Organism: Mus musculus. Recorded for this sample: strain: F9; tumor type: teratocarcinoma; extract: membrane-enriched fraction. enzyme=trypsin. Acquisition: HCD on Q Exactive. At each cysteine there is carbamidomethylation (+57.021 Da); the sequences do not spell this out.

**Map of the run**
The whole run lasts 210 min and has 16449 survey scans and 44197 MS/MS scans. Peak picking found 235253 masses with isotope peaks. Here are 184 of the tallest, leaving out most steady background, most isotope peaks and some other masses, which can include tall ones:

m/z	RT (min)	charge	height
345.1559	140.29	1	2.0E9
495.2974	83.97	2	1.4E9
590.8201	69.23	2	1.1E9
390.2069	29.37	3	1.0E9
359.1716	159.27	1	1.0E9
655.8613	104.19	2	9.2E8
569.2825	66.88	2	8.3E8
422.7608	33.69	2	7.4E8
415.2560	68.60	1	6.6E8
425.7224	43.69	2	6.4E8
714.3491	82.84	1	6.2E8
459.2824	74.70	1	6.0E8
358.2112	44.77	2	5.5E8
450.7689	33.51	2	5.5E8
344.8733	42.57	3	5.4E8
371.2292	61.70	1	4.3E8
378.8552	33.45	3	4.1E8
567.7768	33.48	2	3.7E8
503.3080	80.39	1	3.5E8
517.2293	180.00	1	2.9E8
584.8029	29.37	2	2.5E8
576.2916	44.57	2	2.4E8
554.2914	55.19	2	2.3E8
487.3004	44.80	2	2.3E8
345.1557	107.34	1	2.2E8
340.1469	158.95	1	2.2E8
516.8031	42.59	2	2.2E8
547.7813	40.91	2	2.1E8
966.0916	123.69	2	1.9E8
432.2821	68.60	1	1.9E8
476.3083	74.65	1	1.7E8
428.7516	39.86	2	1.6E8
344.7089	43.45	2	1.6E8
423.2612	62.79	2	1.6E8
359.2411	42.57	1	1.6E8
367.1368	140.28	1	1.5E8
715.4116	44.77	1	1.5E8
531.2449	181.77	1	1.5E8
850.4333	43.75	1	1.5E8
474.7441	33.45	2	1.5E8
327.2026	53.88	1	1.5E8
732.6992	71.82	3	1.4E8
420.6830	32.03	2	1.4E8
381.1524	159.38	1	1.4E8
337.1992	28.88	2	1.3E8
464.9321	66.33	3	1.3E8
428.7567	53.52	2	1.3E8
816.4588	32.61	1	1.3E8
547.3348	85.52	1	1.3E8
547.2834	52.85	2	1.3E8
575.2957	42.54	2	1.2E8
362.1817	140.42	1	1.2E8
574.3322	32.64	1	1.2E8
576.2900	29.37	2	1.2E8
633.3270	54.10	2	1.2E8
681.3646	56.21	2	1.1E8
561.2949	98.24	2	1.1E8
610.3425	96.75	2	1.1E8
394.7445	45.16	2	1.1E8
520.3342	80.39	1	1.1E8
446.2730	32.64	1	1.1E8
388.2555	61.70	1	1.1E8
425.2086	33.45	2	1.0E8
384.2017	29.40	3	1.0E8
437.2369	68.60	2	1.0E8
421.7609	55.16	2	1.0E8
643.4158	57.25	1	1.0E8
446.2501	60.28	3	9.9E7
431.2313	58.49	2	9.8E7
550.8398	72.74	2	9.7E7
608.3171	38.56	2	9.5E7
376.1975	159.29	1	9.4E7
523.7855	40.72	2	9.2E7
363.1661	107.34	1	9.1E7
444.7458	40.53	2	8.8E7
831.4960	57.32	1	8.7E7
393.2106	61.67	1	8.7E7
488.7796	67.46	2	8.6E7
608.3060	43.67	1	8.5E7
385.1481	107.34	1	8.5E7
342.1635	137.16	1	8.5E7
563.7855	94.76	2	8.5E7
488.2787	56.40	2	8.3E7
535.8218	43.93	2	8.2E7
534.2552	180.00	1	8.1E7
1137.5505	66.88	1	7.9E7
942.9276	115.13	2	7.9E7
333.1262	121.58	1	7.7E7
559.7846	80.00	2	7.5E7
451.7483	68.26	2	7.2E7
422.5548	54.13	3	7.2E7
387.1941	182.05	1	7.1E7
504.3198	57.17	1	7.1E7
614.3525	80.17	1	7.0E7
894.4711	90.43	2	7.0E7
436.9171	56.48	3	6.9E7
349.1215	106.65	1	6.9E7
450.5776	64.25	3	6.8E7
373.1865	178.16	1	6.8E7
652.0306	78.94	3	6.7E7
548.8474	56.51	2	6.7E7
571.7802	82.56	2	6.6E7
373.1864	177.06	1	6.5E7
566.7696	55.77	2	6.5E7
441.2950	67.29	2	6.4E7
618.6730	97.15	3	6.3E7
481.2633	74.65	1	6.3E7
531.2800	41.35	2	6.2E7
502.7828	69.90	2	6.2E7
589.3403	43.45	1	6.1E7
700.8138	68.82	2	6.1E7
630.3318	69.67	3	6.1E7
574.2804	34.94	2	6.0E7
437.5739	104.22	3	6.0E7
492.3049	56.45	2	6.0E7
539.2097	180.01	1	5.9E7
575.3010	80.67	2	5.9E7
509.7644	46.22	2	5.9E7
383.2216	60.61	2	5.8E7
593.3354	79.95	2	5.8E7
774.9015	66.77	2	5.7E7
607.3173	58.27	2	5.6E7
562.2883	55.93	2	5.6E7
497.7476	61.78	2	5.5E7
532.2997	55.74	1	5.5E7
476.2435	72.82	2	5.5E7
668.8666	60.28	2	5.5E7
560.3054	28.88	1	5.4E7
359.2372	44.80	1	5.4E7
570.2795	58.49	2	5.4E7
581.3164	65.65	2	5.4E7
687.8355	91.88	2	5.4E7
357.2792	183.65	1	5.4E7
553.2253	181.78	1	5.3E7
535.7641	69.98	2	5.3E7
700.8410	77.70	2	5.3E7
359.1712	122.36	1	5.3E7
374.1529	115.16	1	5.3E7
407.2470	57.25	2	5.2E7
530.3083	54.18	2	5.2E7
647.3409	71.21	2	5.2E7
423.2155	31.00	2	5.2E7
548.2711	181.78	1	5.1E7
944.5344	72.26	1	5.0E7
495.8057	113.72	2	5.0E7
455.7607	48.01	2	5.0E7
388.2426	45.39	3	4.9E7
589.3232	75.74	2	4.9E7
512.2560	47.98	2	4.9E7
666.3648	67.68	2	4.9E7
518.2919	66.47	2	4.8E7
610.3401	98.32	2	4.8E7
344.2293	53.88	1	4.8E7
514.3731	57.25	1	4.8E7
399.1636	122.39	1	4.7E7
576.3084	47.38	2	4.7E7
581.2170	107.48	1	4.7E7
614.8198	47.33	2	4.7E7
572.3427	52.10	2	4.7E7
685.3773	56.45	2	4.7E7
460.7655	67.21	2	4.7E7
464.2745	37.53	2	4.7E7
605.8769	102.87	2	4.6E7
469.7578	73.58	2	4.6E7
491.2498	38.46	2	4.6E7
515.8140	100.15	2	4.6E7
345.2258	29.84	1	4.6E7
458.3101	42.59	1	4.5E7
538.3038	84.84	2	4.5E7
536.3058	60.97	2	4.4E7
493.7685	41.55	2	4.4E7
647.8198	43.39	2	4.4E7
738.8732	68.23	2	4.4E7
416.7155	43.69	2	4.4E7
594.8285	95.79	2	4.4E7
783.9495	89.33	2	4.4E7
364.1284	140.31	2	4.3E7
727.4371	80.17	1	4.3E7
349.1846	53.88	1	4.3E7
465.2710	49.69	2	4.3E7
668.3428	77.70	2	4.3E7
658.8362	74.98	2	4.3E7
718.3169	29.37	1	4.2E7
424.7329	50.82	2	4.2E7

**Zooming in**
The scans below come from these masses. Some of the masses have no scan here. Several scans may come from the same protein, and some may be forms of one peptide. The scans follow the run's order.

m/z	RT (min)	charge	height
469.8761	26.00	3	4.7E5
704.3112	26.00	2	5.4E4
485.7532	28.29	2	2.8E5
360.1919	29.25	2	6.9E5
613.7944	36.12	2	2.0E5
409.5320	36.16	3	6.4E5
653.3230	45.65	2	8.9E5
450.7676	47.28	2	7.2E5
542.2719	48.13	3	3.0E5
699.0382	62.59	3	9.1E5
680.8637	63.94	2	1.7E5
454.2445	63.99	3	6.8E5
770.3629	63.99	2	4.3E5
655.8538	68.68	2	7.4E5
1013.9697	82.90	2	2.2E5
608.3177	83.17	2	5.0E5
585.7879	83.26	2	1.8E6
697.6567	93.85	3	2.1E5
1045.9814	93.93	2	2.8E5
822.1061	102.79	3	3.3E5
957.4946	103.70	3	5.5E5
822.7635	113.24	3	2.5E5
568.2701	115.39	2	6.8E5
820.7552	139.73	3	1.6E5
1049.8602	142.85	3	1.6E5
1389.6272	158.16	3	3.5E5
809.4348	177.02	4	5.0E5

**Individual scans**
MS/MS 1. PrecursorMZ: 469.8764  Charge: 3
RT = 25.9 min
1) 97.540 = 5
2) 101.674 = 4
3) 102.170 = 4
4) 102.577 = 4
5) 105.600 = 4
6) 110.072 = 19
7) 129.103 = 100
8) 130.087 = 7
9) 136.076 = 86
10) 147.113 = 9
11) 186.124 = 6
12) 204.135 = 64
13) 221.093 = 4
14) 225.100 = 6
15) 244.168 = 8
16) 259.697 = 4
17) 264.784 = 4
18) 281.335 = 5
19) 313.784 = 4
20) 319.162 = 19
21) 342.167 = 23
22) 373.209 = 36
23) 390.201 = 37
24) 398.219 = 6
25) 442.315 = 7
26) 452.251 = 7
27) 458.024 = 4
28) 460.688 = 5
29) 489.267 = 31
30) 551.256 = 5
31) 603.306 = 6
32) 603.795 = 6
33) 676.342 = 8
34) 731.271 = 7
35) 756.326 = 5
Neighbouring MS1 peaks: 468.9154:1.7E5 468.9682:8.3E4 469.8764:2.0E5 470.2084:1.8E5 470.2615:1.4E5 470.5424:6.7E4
Interpretation: YGSHDGNSTVADGK
Match confidence: firm
Annotation: 110.072 = imm(H), 129.103 = y1-H2O, 130.087 = y1-NH3, 136.076 = imm(Y), 147.113 = y1, 186.124 = y2-H2O, 204.135 = y2, 221.093 = b2, 225.100 = internal SH, 319.162 = y3, 390.201 = y4, 489.267 = y5, 731.271 = b7

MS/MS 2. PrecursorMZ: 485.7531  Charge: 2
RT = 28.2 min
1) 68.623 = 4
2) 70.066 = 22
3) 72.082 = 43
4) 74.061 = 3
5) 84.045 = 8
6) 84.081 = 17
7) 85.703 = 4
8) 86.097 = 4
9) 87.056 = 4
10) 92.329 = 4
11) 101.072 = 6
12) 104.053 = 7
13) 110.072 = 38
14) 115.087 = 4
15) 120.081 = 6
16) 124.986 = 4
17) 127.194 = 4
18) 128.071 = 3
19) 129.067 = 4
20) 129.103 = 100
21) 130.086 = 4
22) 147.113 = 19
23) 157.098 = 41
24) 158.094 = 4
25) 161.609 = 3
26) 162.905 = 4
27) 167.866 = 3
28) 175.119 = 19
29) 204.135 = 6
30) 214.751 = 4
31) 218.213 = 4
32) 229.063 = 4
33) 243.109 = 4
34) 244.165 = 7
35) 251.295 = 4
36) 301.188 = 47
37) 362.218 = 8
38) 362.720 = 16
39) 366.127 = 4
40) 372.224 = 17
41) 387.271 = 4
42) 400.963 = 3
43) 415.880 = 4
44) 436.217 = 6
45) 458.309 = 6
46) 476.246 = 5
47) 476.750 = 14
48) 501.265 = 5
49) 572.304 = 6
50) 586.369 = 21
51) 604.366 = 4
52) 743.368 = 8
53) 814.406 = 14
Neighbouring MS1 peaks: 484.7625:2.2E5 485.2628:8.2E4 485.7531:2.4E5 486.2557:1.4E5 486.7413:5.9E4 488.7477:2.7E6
Interpretation: GVAGNAEAPGK
Match confidence: firm
Annotation: 70.066 = imm(P), 72.082 = imm(V), 84.045 = imm(E-H2O), 84.081 = imm(K-NH3), 87.056 = imm(N), 101.072 = internal AG-CO, 129.067 = internal AG, 129.103 = a2, 130.086 = y1-NH3, 147.113 = y1, 157.098 = b2, 204.135 = y2, 243.109 = internal AGN, 301.188 = y3, 372.224 = y4, 476.750 = precursor-H2O 2+, 501.265 = y5, 572.304 = y6, 743.368 = y8, 814.406 = y9

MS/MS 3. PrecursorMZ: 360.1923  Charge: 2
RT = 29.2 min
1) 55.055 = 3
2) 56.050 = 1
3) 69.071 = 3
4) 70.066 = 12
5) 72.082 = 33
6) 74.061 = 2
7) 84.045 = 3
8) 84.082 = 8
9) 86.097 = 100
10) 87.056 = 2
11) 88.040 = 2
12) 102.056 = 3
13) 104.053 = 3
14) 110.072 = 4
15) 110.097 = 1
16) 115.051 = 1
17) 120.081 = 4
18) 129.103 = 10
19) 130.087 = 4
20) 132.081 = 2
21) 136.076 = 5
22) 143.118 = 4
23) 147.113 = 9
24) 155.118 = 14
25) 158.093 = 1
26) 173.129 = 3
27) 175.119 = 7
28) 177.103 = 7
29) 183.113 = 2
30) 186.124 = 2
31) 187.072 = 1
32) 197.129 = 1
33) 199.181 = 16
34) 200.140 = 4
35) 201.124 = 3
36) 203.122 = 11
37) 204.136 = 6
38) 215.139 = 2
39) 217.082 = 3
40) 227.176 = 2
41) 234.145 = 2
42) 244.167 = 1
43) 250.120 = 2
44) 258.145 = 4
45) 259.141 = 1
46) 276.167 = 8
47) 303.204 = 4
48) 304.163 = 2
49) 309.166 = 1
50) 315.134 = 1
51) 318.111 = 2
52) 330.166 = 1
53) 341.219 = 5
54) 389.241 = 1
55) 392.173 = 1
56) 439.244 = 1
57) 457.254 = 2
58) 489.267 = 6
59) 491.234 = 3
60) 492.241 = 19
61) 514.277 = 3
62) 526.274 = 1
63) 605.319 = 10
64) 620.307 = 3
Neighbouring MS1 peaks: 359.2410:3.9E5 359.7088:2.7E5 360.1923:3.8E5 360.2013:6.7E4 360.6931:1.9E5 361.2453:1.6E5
Interpretation: VMGEVGK
Match confidence: good
Annotation: 72.082 = imm(V), 84.045 = imm(E-H2O), 84.082 = imm(K-NH3), 102.056 = imm(E), 104.053 = imm(M), 129.103 = y1-H2O, 130.087 = y1-NH3, 147.113 = y1, 186.124 = y2-H2O, 203.122 = a2, 204.136 = y2, 303.204 = y3, 489.267 = y5, 620.307 = y6

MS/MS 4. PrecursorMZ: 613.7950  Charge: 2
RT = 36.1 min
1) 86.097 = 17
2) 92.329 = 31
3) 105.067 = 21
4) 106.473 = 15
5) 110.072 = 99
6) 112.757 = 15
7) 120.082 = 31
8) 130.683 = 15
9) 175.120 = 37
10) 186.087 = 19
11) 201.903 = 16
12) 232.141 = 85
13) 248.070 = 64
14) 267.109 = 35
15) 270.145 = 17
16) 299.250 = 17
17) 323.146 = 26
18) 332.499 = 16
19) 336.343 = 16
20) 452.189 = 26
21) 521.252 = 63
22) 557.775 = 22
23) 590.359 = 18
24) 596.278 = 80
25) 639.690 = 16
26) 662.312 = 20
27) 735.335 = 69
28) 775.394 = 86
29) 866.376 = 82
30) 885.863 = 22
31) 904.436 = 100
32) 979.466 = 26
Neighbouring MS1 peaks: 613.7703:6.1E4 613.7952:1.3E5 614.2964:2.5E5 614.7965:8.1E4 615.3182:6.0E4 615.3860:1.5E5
Interpretation: GQHELSEVDGR
Match confidence: firm
Annotation: 86.097 = imm(L/I), 110.072 = imm(H), 175.120 = y1, 186.087 = b2, 232.141 = y2, 267.109 = internal HE, 323.146 = b3, 452.189 = b4, 521.252 = y9 2+, 662.312 = y6, 775.394 = y7, 904.436 = y8

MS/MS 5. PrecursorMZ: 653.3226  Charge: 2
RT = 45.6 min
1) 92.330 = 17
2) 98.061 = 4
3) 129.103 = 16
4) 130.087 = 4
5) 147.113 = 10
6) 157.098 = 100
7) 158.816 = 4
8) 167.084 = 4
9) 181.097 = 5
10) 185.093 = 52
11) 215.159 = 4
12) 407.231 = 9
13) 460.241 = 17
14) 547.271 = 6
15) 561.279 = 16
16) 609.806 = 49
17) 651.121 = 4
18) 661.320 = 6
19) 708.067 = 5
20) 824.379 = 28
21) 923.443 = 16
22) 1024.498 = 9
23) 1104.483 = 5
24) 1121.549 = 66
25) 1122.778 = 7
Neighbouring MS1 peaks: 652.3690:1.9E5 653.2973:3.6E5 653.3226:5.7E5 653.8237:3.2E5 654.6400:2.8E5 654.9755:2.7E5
Interpretation: SPPTVYNSPTDK
Match confidence: firm
Annotation: 129.103 = y1-H2O, 130.087 = y1-NH3, 147.113 = y1, 157.098 = a2, 167.084 = b2-H2O, 185.093 = b2, 460.241 = y4, 547.271 = y5, 561.279 = y10 2+, 609.806 = y11 2+, 661.320 = y6, 824.379 = y7, 923.443 = y8, 1024.498 = y9, 1121.549 = y10

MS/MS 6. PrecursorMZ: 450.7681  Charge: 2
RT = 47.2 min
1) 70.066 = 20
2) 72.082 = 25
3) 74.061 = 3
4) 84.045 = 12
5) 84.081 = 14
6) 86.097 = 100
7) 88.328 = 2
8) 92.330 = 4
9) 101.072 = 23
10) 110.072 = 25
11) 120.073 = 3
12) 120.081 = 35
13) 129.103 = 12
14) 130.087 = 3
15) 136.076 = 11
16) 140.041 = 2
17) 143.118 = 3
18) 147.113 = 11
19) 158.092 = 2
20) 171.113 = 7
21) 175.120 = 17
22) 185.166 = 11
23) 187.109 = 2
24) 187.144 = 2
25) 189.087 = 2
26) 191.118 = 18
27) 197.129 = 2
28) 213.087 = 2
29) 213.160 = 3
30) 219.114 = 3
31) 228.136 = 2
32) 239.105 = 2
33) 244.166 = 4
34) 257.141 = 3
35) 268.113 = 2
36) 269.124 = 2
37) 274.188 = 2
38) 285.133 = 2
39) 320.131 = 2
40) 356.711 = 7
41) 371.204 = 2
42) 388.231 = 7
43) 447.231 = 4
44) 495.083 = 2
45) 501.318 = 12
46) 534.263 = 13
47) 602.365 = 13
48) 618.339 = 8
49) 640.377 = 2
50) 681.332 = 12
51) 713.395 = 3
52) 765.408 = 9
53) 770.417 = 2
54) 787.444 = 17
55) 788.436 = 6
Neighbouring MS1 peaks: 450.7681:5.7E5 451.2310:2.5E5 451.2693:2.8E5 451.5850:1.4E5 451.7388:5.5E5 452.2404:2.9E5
Interpretation: LGQTLNVR
Match confidence: firm
Annotation: 72.082 = imm(V), 74.061 = imm(T), 84.045 = imm(Q-NH3), 86.097 = imm(L/I), 101.072 = imm(Q), 143.118 = a2, 158.092 = y1-NH3, 171.113 = b2, 175.120 = y1, 228.136 = internal LN, 274.188 = y2, 356.711 = y6-H2O 2+, 371.204 = y3-NH3, 388.231 = y3, 501.318 = y4, 602.365 = y5, 713.395 = y6-NH3, 770.417 = y7-NH3, 787.444 = y7

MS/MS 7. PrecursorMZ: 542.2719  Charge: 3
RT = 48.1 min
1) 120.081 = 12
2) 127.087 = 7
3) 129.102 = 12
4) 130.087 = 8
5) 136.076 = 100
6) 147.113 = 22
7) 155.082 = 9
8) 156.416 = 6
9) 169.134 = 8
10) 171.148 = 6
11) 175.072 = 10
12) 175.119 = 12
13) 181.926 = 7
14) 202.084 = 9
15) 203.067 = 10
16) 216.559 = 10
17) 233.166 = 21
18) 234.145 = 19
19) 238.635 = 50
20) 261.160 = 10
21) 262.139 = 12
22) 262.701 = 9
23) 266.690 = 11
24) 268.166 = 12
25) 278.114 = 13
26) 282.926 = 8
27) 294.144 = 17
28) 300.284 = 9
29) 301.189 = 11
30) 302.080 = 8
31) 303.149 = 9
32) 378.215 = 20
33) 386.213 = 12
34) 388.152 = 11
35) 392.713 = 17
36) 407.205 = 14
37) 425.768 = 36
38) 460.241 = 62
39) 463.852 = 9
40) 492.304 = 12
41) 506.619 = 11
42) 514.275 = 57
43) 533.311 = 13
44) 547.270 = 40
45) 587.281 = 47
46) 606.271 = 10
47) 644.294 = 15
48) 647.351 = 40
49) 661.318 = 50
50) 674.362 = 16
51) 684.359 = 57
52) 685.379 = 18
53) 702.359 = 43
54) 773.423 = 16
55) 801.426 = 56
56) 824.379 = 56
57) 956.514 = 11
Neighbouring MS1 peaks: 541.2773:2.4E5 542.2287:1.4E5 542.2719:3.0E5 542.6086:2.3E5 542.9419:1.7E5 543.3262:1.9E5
Against scan 5, this peptide measures about 319.16 Da heavier. Shared peaks include that scan's y1, y4, y5, y6 and y7.
Interpretation: YRSPPTVYNSPTDK
Match confidence: firm
Annotation: 129.102 = y1-H2O, 130.087 = y1-NH3, 136.076 = imm(Y), 147.113 = y1, 202.084 = internal NS, 262.139 = y2, 278.114 = internal YN, 303.149 = b2-NH3, 407.205 = b3, 460.241 = y4, 547.270 = y5, 644.294 = y6-NH3, 661.318 = y6, 674.362 = a6, 702.359 = b6, 801.426 = b7, 824.379 = y7

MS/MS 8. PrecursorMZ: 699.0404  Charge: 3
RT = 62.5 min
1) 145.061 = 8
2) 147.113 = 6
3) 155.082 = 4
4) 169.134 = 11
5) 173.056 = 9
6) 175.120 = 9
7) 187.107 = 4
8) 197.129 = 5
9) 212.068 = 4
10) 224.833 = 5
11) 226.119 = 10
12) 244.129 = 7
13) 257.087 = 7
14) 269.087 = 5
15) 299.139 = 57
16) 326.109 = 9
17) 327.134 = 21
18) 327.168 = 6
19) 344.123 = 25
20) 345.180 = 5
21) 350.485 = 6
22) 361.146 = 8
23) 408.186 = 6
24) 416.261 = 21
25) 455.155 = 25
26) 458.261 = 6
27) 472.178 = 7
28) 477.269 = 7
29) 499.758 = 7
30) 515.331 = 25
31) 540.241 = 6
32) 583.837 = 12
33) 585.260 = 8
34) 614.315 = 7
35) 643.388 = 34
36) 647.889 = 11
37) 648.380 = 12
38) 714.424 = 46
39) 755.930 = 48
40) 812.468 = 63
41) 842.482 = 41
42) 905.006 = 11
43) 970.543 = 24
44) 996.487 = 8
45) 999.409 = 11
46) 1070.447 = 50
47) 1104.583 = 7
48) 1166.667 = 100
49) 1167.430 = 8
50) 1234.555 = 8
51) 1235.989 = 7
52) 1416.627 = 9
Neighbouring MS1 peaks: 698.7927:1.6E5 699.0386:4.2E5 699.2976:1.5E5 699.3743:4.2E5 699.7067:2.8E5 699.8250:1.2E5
Interpretation: DGNGQITDKPVQQAQVQIR
Match confidence: firm
Annotation: 145.061 = a2, 169.134 = internal PV-CO, 173.056 = b2, 175.120 = y1, 197.129 = internal PV, 244.129 = internal DK, 269.087 = b3-H2O, 326.109 = b4-H2O, 327.168 = internal TDK-H2O, 344.123 = b4, 345.180 = internal TDK, 416.261 = y3, 455.155 = b5-NH3, 458.261 = internal ITDK, 472.178 = b5, 477.269 = y8-NH3 2+, 515.331 = y4, 583.837 = y10 2+, 585.260 = b6, 643.388 = y5, 647.889 = y11 2+, 714.424 = y6, 755.930 = y13 2+, 812.468 = y14 2+, 842.482 = y7, 905.006 = y16 2+, 970.543 = y8, 1166.667 = y10

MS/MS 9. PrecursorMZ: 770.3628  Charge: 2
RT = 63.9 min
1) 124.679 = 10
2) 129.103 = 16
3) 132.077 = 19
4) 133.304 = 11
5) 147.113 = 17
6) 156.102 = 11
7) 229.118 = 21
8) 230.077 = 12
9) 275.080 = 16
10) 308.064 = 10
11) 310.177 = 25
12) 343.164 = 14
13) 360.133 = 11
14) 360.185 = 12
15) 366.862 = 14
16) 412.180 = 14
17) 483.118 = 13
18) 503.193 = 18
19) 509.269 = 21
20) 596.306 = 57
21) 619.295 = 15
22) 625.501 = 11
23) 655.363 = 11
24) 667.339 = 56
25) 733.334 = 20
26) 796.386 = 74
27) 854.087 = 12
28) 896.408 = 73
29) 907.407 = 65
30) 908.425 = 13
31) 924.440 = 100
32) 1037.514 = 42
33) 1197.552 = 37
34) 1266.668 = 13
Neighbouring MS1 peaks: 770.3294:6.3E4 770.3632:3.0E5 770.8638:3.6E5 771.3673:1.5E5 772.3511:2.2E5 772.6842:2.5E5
Interpretation: LDNCLQEASAQYK
Match confidence: firm
Annotation: 129.103 = y1-H2O, 147.113 = y1, 229.118 = b2, 230.077 = internal DN, 275.080 = internal NC, 310.177 = y2, 343.164 = b3, 503.193 = b4, 509.269 = y4, 596.306 = y5, 667.339 = y6, 796.386 = y7, 907.407 = y8-NH3, 924.440 = y8, 1037.514 = y9, 1197.552 = y10

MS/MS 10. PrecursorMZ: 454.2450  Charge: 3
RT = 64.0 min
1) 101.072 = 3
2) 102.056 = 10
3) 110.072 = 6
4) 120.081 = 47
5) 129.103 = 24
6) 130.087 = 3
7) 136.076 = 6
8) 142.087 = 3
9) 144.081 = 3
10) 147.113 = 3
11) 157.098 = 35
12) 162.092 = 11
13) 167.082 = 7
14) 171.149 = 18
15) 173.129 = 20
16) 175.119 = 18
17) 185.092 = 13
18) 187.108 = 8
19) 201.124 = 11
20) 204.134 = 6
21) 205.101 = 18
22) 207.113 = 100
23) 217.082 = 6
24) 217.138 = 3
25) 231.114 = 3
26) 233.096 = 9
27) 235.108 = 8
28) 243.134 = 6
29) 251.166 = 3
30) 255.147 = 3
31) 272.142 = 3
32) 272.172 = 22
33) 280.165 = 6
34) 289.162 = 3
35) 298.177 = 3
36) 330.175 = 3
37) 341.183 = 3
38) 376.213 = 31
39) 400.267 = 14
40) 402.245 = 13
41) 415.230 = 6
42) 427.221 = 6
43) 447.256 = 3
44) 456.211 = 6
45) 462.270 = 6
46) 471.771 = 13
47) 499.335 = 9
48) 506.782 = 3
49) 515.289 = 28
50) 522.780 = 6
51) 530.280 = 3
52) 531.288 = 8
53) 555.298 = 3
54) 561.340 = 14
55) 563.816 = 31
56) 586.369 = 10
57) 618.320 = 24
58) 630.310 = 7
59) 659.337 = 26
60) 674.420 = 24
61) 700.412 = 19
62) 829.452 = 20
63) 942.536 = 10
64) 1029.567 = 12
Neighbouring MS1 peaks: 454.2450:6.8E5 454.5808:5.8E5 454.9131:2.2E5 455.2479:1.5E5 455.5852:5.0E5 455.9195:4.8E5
Interpretation: SFPSLENSVKPR
Match confidence: good
Annotation: 102.056 = imm(E), 120.081 = imm(F), 157.098 = internal PS-CO, 167.082 = internal PS-H2O, 173.129 = internal SL-CO, 175.119 = y1, 185.092 = internal PS, 187.108 = internal SV, 201.124 = internal SL, 207.113 = a2, 235.108 = b2, 243.134 = internal LE, 255.147 = y2-NH3, 272.172 = y2, 280.165 = internal PSL-H2O, 298.177 = internal PSL, 376.213 = y10 3+, 400.267 = y3, 415.230 = y7 2+, 427.221 = internal PSLE, 471.771 = y8 2+, 499.335 = y4, 515.289 = y9 2+, 555.298 = y10-NH3 2+, 563.816 = y10 2+, 586.369 = y5, 700.412 = y6, 829.452 = y7, 942.536 = y8, 1029.567 = y9

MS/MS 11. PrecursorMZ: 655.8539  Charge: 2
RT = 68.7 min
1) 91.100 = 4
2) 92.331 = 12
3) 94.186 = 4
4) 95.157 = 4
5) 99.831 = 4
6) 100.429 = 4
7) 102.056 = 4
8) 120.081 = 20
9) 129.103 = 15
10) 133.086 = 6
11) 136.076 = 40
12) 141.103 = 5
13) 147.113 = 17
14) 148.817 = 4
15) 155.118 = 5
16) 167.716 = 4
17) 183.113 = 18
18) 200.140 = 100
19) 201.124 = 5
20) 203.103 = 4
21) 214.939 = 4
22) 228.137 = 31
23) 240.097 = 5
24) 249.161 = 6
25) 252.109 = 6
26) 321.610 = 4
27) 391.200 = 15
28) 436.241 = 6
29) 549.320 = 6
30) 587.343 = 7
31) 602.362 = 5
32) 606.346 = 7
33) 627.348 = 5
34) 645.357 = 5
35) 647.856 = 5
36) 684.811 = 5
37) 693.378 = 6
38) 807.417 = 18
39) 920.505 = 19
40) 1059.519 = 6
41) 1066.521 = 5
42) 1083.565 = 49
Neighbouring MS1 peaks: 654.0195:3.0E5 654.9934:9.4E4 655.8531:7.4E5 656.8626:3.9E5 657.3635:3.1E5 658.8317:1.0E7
Interpretation: NIYLNSGLTSTK
Match confidence: firm
Annotation: 129.103 = y1-H2O, 136.076 = imm(Y), 147.113 = y1, 200.140 = a2, 228.137 = b2, 391.200 = b3, 436.241 = y4, 549.320 = y5, 606.346 = y6, 693.378 = y7, 807.417 = y8, 920.505 = y9, 1083.565 = y10

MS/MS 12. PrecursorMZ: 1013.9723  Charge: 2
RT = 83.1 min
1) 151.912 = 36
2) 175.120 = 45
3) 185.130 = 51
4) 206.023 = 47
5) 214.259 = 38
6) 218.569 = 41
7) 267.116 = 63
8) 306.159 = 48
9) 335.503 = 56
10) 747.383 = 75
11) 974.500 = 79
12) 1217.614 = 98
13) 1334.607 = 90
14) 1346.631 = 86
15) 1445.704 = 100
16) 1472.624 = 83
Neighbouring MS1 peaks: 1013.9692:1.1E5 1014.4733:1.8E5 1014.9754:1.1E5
Interpretation: MYEGTVEENQVNVEVMR
Match confidence: good
Annotation: 175.120 = y1, 267.116 = a2, 306.159 = y2, 747.383 = y6, 974.500 = y8, 1217.614 = y10, 1346.631 = y11, 1445.704 = y12

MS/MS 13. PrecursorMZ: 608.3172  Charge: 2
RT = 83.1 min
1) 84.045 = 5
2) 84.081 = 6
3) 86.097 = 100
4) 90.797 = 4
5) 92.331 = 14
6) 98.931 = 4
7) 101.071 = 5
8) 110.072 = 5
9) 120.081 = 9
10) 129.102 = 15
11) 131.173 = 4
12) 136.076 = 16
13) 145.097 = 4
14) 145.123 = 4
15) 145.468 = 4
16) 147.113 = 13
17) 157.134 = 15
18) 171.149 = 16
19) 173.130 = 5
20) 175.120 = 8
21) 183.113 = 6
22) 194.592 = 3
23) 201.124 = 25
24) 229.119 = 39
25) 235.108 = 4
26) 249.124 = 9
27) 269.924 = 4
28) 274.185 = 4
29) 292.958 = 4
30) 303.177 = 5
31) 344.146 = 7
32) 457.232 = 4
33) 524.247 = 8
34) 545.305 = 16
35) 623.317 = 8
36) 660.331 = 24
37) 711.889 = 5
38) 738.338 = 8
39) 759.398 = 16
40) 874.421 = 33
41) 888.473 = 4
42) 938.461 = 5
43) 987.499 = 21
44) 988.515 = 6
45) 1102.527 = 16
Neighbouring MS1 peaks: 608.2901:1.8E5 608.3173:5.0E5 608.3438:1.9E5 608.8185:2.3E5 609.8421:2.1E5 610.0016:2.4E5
Interpretation: IDLDVDIEQR
Match confidence: firm
Annotation: 84.045 = imm(E-H2O), 86.097 = imm(L/I), 101.071 = imm(Q), 175.120 = y1, 201.124 = a2, 229.119 = b2, 303.177 = y2, 344.146 = internal DLD, 457.232 = b4, 545.305 = y4, 660.331 = y5, 759.398 = y6, 874.421 = y7, 987.499 = y8, 1102.527 = y9

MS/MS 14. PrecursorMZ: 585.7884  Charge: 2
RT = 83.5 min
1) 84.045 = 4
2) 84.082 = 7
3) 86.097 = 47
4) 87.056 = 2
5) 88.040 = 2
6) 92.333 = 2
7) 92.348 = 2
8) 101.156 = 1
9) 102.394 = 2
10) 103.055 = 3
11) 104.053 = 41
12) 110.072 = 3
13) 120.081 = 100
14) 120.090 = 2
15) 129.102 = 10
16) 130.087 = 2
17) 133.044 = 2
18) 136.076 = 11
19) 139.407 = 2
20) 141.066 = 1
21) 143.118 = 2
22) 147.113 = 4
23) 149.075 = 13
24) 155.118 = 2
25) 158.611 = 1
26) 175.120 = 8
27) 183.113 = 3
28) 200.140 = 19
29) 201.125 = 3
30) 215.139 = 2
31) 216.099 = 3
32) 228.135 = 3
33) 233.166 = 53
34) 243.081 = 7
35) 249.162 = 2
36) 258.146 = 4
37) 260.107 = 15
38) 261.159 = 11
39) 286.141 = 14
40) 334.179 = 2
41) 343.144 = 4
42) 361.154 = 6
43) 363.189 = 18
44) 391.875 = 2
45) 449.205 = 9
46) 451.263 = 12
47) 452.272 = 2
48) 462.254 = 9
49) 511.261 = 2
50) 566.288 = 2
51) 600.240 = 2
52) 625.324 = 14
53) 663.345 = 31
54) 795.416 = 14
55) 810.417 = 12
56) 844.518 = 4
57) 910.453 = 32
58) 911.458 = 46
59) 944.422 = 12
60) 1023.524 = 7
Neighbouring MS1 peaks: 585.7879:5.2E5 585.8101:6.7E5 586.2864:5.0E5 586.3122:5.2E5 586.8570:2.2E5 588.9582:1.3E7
Interpretation: MQTFPDLYR
Match confidence: firm
Annotation: 84.045 = imm(Q-NH3), 86.097 = imm(L/I), 88.040 = imm(D), 104.053 = imm(M), 120.081 = imm(F), 136.076 = imm(Y), 175.120 = y1, 243.081 = b2-NH3, 260.107 = b2, 343.144 = b3-H2O, 361.154 = b3, 451.263 = y3, 511.261 = y8-H2O 2+, 566.288 = y4, 663.345 = y5, 810.417 = y6, 911.458 = y7

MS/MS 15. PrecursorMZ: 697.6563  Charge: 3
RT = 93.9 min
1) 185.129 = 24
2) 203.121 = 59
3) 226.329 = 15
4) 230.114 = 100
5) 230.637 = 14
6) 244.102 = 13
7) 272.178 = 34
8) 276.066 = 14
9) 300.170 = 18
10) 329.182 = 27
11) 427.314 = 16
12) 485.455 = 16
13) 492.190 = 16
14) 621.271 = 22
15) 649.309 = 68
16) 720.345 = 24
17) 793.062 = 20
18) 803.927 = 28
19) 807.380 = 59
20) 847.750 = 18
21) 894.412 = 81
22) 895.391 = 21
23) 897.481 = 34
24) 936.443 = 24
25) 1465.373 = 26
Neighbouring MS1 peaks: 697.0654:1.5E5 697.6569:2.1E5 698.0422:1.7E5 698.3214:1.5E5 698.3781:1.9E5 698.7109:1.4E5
Interpretation: TQVFSFSDVDASSATNMQR
Match confidence: good
Annotation: 230.114 = b2, 329.182 = b3, 649.309 = y5, 720.345 = y6, 807.380 = y7, 894.412 = y8, 895.391 = b8-NH3

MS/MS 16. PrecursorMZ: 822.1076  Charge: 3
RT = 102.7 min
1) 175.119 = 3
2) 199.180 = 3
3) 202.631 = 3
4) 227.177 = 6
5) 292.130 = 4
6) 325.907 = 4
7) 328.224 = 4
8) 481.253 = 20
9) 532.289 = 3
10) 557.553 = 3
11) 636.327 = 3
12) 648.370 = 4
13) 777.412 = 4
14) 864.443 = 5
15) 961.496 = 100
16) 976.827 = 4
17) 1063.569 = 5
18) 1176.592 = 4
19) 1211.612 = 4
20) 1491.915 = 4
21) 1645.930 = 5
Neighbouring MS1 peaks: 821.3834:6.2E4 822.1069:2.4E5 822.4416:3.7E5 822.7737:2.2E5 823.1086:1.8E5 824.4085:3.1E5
Interpretation: ILTPASTLQSSYQIPSETSITAR
Match confidence: good
Annotation: 175.119 = y1, 199.180 = a2, 227.177 = b2, 292.130 = internal YQ, 328.224 = b3, 481.253 = y9 2+, 648.370 = y6, 777.412 = y7, 864.443 = y8, 961.496 = y9

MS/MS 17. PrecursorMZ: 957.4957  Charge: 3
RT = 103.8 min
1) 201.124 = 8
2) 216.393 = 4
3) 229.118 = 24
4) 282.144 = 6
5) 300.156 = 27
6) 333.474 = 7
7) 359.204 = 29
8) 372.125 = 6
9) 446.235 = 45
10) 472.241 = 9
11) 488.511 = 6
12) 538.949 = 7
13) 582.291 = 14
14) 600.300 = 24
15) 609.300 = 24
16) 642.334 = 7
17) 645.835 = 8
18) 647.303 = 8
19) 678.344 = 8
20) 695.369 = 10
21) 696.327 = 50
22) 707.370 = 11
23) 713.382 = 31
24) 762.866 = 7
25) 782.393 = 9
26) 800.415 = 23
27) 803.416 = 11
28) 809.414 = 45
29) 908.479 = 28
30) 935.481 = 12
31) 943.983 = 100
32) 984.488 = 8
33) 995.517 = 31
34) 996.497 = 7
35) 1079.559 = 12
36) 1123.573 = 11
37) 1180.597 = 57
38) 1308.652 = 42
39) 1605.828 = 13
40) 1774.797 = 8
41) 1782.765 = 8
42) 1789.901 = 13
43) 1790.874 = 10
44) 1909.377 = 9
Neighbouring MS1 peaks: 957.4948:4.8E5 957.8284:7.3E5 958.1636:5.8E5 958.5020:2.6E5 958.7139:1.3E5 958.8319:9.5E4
Interpretation: DLAATQISPSPPSPSIQGQSVLSYSPSR
Match confidence: firm
Annotation: 201.124 = a2, 229.118 = b2, 282.144 = b3-H2O, 300.156 = b3, 359.204 = y3, 446.235 = y4, 472.241 = b5, 582.291 = b6-H2O, 600.300 = b6, 609.300 = y5, 695.369 = b7-H2O, 696.327 = y6, 713.382 = b7, 800.415 = b8, 803.416 = y15 2+, 809.414 = y7, 908.479 = y8, 935.481 = y18-NH3 2+, 943.983 = y18 2+, 995.517 = y9, 1123.573 = y10, 1180.597 = y11, 1308.652 = y12, 1605.828 = y15, 1789.901 = y17

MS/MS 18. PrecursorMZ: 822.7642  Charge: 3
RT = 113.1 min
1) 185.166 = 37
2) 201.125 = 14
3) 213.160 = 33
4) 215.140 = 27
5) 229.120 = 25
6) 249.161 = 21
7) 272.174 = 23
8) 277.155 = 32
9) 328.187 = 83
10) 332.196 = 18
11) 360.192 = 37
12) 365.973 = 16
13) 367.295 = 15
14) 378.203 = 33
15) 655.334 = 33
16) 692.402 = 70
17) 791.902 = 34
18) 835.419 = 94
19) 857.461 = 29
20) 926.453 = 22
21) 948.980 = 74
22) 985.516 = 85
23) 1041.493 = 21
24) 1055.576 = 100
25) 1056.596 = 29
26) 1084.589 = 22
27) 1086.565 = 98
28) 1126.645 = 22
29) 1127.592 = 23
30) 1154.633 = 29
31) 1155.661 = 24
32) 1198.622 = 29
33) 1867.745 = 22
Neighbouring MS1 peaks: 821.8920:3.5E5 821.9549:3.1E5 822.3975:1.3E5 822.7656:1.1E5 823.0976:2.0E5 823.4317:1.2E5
Interpretation: LVDLEAGVSPWNVSHSILETSGR
Match confidence: good
Annotation: 185.166 = a2, 213.160 = b2, 328.187 = b3, 791.902 = y14 2+, 835.419 = y15 2+, 948.980 = y18 2+

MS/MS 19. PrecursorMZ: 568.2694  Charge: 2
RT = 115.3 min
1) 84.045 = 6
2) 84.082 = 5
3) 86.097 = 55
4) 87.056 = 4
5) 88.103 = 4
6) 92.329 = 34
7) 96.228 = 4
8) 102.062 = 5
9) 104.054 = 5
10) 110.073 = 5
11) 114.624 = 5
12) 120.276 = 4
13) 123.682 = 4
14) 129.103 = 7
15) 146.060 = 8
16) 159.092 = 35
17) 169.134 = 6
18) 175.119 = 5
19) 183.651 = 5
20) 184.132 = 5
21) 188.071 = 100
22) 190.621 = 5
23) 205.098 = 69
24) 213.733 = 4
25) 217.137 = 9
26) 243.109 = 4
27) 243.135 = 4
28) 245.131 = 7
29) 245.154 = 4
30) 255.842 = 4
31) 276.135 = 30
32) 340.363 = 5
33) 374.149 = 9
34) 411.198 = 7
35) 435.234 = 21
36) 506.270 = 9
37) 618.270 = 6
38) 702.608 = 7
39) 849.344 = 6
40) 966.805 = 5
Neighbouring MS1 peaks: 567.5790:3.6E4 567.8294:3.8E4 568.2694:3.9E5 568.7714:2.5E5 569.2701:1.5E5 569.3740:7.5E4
Interpretation: LMMNQLEAW
Match confidence: firm
Annotation: 84.045 = imm(E-H2O), 86.097 = imm(L/I), 87.056 = imm(N), 104.054 = imm(M), 159.092 = imm(W), 205.098 = y1, 217.137 = a2, 243.109 = internal NQ, 243.135 = internal LE, 245.131 = b2, 276.135 = y2, 374.149 = internal MNQ, 618.270 = b5

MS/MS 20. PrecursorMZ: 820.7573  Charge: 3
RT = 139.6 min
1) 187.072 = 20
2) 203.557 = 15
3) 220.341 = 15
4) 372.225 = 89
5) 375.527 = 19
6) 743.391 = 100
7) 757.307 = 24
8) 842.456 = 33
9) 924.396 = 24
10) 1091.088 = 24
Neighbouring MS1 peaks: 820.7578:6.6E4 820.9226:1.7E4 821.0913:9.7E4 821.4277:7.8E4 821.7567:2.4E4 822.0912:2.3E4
Interpretation: GEVTDETVFSVALAQAVGQWPGAK
Match confidence: tentative
Annotation: 187.072 = b2, 372.225 = y4, 743.391 = y7, 842.456 = y8

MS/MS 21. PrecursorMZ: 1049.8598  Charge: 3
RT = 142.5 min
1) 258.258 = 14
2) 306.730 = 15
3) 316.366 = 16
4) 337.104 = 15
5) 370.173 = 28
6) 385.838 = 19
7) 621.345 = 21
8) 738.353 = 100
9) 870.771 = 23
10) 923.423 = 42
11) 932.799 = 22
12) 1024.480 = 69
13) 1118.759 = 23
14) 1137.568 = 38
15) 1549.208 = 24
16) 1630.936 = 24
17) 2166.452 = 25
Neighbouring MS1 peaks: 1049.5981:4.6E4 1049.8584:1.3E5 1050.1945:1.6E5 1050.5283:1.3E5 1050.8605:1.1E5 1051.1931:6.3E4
Interpretation: SNPAIQAAIDLTAGAAGGTACVLTGQPFDTMK
Match confidence: tentative
Annotation: 370.173 = b4, 738.353 = y6, 923.423 = y8, 1024.480 = y9, 1137.568 = y10

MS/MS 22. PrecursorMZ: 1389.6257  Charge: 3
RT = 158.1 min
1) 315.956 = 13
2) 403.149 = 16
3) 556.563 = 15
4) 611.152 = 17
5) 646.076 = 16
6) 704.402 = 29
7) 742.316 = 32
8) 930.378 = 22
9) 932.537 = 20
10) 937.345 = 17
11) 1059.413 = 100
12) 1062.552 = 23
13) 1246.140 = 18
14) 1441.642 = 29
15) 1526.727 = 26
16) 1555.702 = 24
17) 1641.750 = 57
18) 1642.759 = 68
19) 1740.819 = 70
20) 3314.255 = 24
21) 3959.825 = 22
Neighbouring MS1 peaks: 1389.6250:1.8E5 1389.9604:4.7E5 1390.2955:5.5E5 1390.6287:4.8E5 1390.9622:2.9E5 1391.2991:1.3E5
Interpretation: SRDNGPDGMEPEGVIESNWNEIVDSFDDMNLSESLLR
Match confidence: tentative
Annotation: 704.402 = y6, 742.316 = b7, 930.378 = b9, 1059.413 = b10, 1062.552 = y9, 1526.727 = y13, 1641.750 = y14, 1642.759 = y14 M+1, 1740.819 = y15

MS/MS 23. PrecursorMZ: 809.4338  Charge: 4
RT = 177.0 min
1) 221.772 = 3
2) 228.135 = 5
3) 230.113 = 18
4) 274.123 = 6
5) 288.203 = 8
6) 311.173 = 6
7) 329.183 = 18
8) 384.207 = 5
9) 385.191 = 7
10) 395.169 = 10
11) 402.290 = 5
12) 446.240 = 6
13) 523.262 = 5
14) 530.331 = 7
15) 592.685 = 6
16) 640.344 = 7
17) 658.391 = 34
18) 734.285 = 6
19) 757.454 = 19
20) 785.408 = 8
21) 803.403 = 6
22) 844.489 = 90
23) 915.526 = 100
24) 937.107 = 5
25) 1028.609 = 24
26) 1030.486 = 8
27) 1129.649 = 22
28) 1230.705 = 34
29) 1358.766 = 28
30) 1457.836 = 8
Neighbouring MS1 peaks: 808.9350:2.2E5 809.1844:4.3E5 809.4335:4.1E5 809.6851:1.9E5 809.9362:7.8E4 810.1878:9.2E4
Interpretation: AQAIADDAQKDLDEALPALDAALASLRNLNK
Match confidence: tentative
Annotation: 228.135 = internal NL, 757.454 = y6, 844.489 = y7, 915.526 = y8, 1028.609 = y9

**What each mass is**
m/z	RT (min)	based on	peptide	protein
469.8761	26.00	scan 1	YGSHDGNSTVADGK	Jarid2
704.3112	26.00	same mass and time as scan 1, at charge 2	YGSHDGNSTVADGK	Jarid2
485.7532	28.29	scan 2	GVAGNAEAPGK	Jarid2
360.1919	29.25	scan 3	VMGEVGK	Acly
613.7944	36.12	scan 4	GQHELSEVDGR	Dsg2
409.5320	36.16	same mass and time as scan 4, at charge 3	GQHELSEVDGR	Dsg2
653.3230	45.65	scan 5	SPPTVYNSPTDK	Tmem209
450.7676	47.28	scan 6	LGQTLNVR	Ghdc
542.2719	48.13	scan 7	YRSPPTVYNSPTDK	Tmem209
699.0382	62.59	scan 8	DGNGQITDKPVQQAQVQIR	Dsg2
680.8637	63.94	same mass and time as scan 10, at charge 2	SFPSLENSVKPR	Elovl5
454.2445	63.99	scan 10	SFPSLENSVKPR	Elovl5
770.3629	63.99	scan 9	LDNCLQEASAQYK	Ghdc
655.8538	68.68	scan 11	NIYLNSGLTSTK	Adam17
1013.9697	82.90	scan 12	MYEGTVEENQVNVEVMR	Dsg2
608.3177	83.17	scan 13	IDLDVDIEQR	Dsg2
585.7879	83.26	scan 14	MQTFPDLYR	Slc25a15
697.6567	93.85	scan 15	TQVFSFSDVDASSATNMQR	Fastkd2
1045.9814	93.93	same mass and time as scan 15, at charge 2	TQVFSFSDVDASSATNMQR	Fastkd2
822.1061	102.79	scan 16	ILTPASTLQSSYQIPSETSITAR	Dsg2
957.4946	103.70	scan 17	DLAATQISPSPPSPSIQGQSVLSYSPSR	Tmem209
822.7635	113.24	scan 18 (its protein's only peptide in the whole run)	LVDLEAGVSPWNVSHSILETSGR	Rab11fip1 (rests on one peptide)
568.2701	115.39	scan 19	LMMNQLEAW	Slc25a15
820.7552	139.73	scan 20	GEVTDETVFSVALAQAVGQWPGAK (uncertain)	Ghdc, if the peptide is right
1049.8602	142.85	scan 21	SNPAIQAAIDLTAGAAGGTACVLTGQPFDTMK (uncertain)	Slc25a15, if the peptide is right
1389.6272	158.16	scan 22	SRDNGPDGMEPEGVIESNWNEIVDSFDDMNLSESLLR (uncertain)	Eif4a1, if the peptide is right
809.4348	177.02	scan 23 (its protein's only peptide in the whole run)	AQAIADDAQKDLDEALPALDAALASLRNLNK (uncertain)	Dnah1, if the peptide is right (rests on one peptide)

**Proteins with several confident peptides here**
- Scans 1 and 2: 2 peptides of Protein Jumonji (Jarid2, Q62315). These scans cover residues 456-466 and 1108-1121 of its 1234 residues.
- Scans 4, 8, 12, 13 and 16: 5 peptides of Desmoglein-2 (Dsg2, O55111). These scans cover residues 248-266, 281-297, 713-723, 849-858 and 1054-1076 of its 1122 residues.
- Scans 5, 7 and 17: 3 peptides of Transmembrane protein 209 (Tmem209, Q8BRG8). These scans cover residues 119-146 and 219-232 of its 561 residues.
- Scans 6 and 9: 2 peptides of GH3 domain-containing protein (Ghdc, Q99J23). These scans cover residues 387-394 and 460-472 of its 532 residues. Scan 20 may belong here too.
- Scans 14 and 19: 2 peptides of Mitochondrial ornithine transporter 1 (Slc25a15, Q9WVD5). These scans cover residues 37-45 and 293-301 of its 301 residues. Scan 21 may belong here too.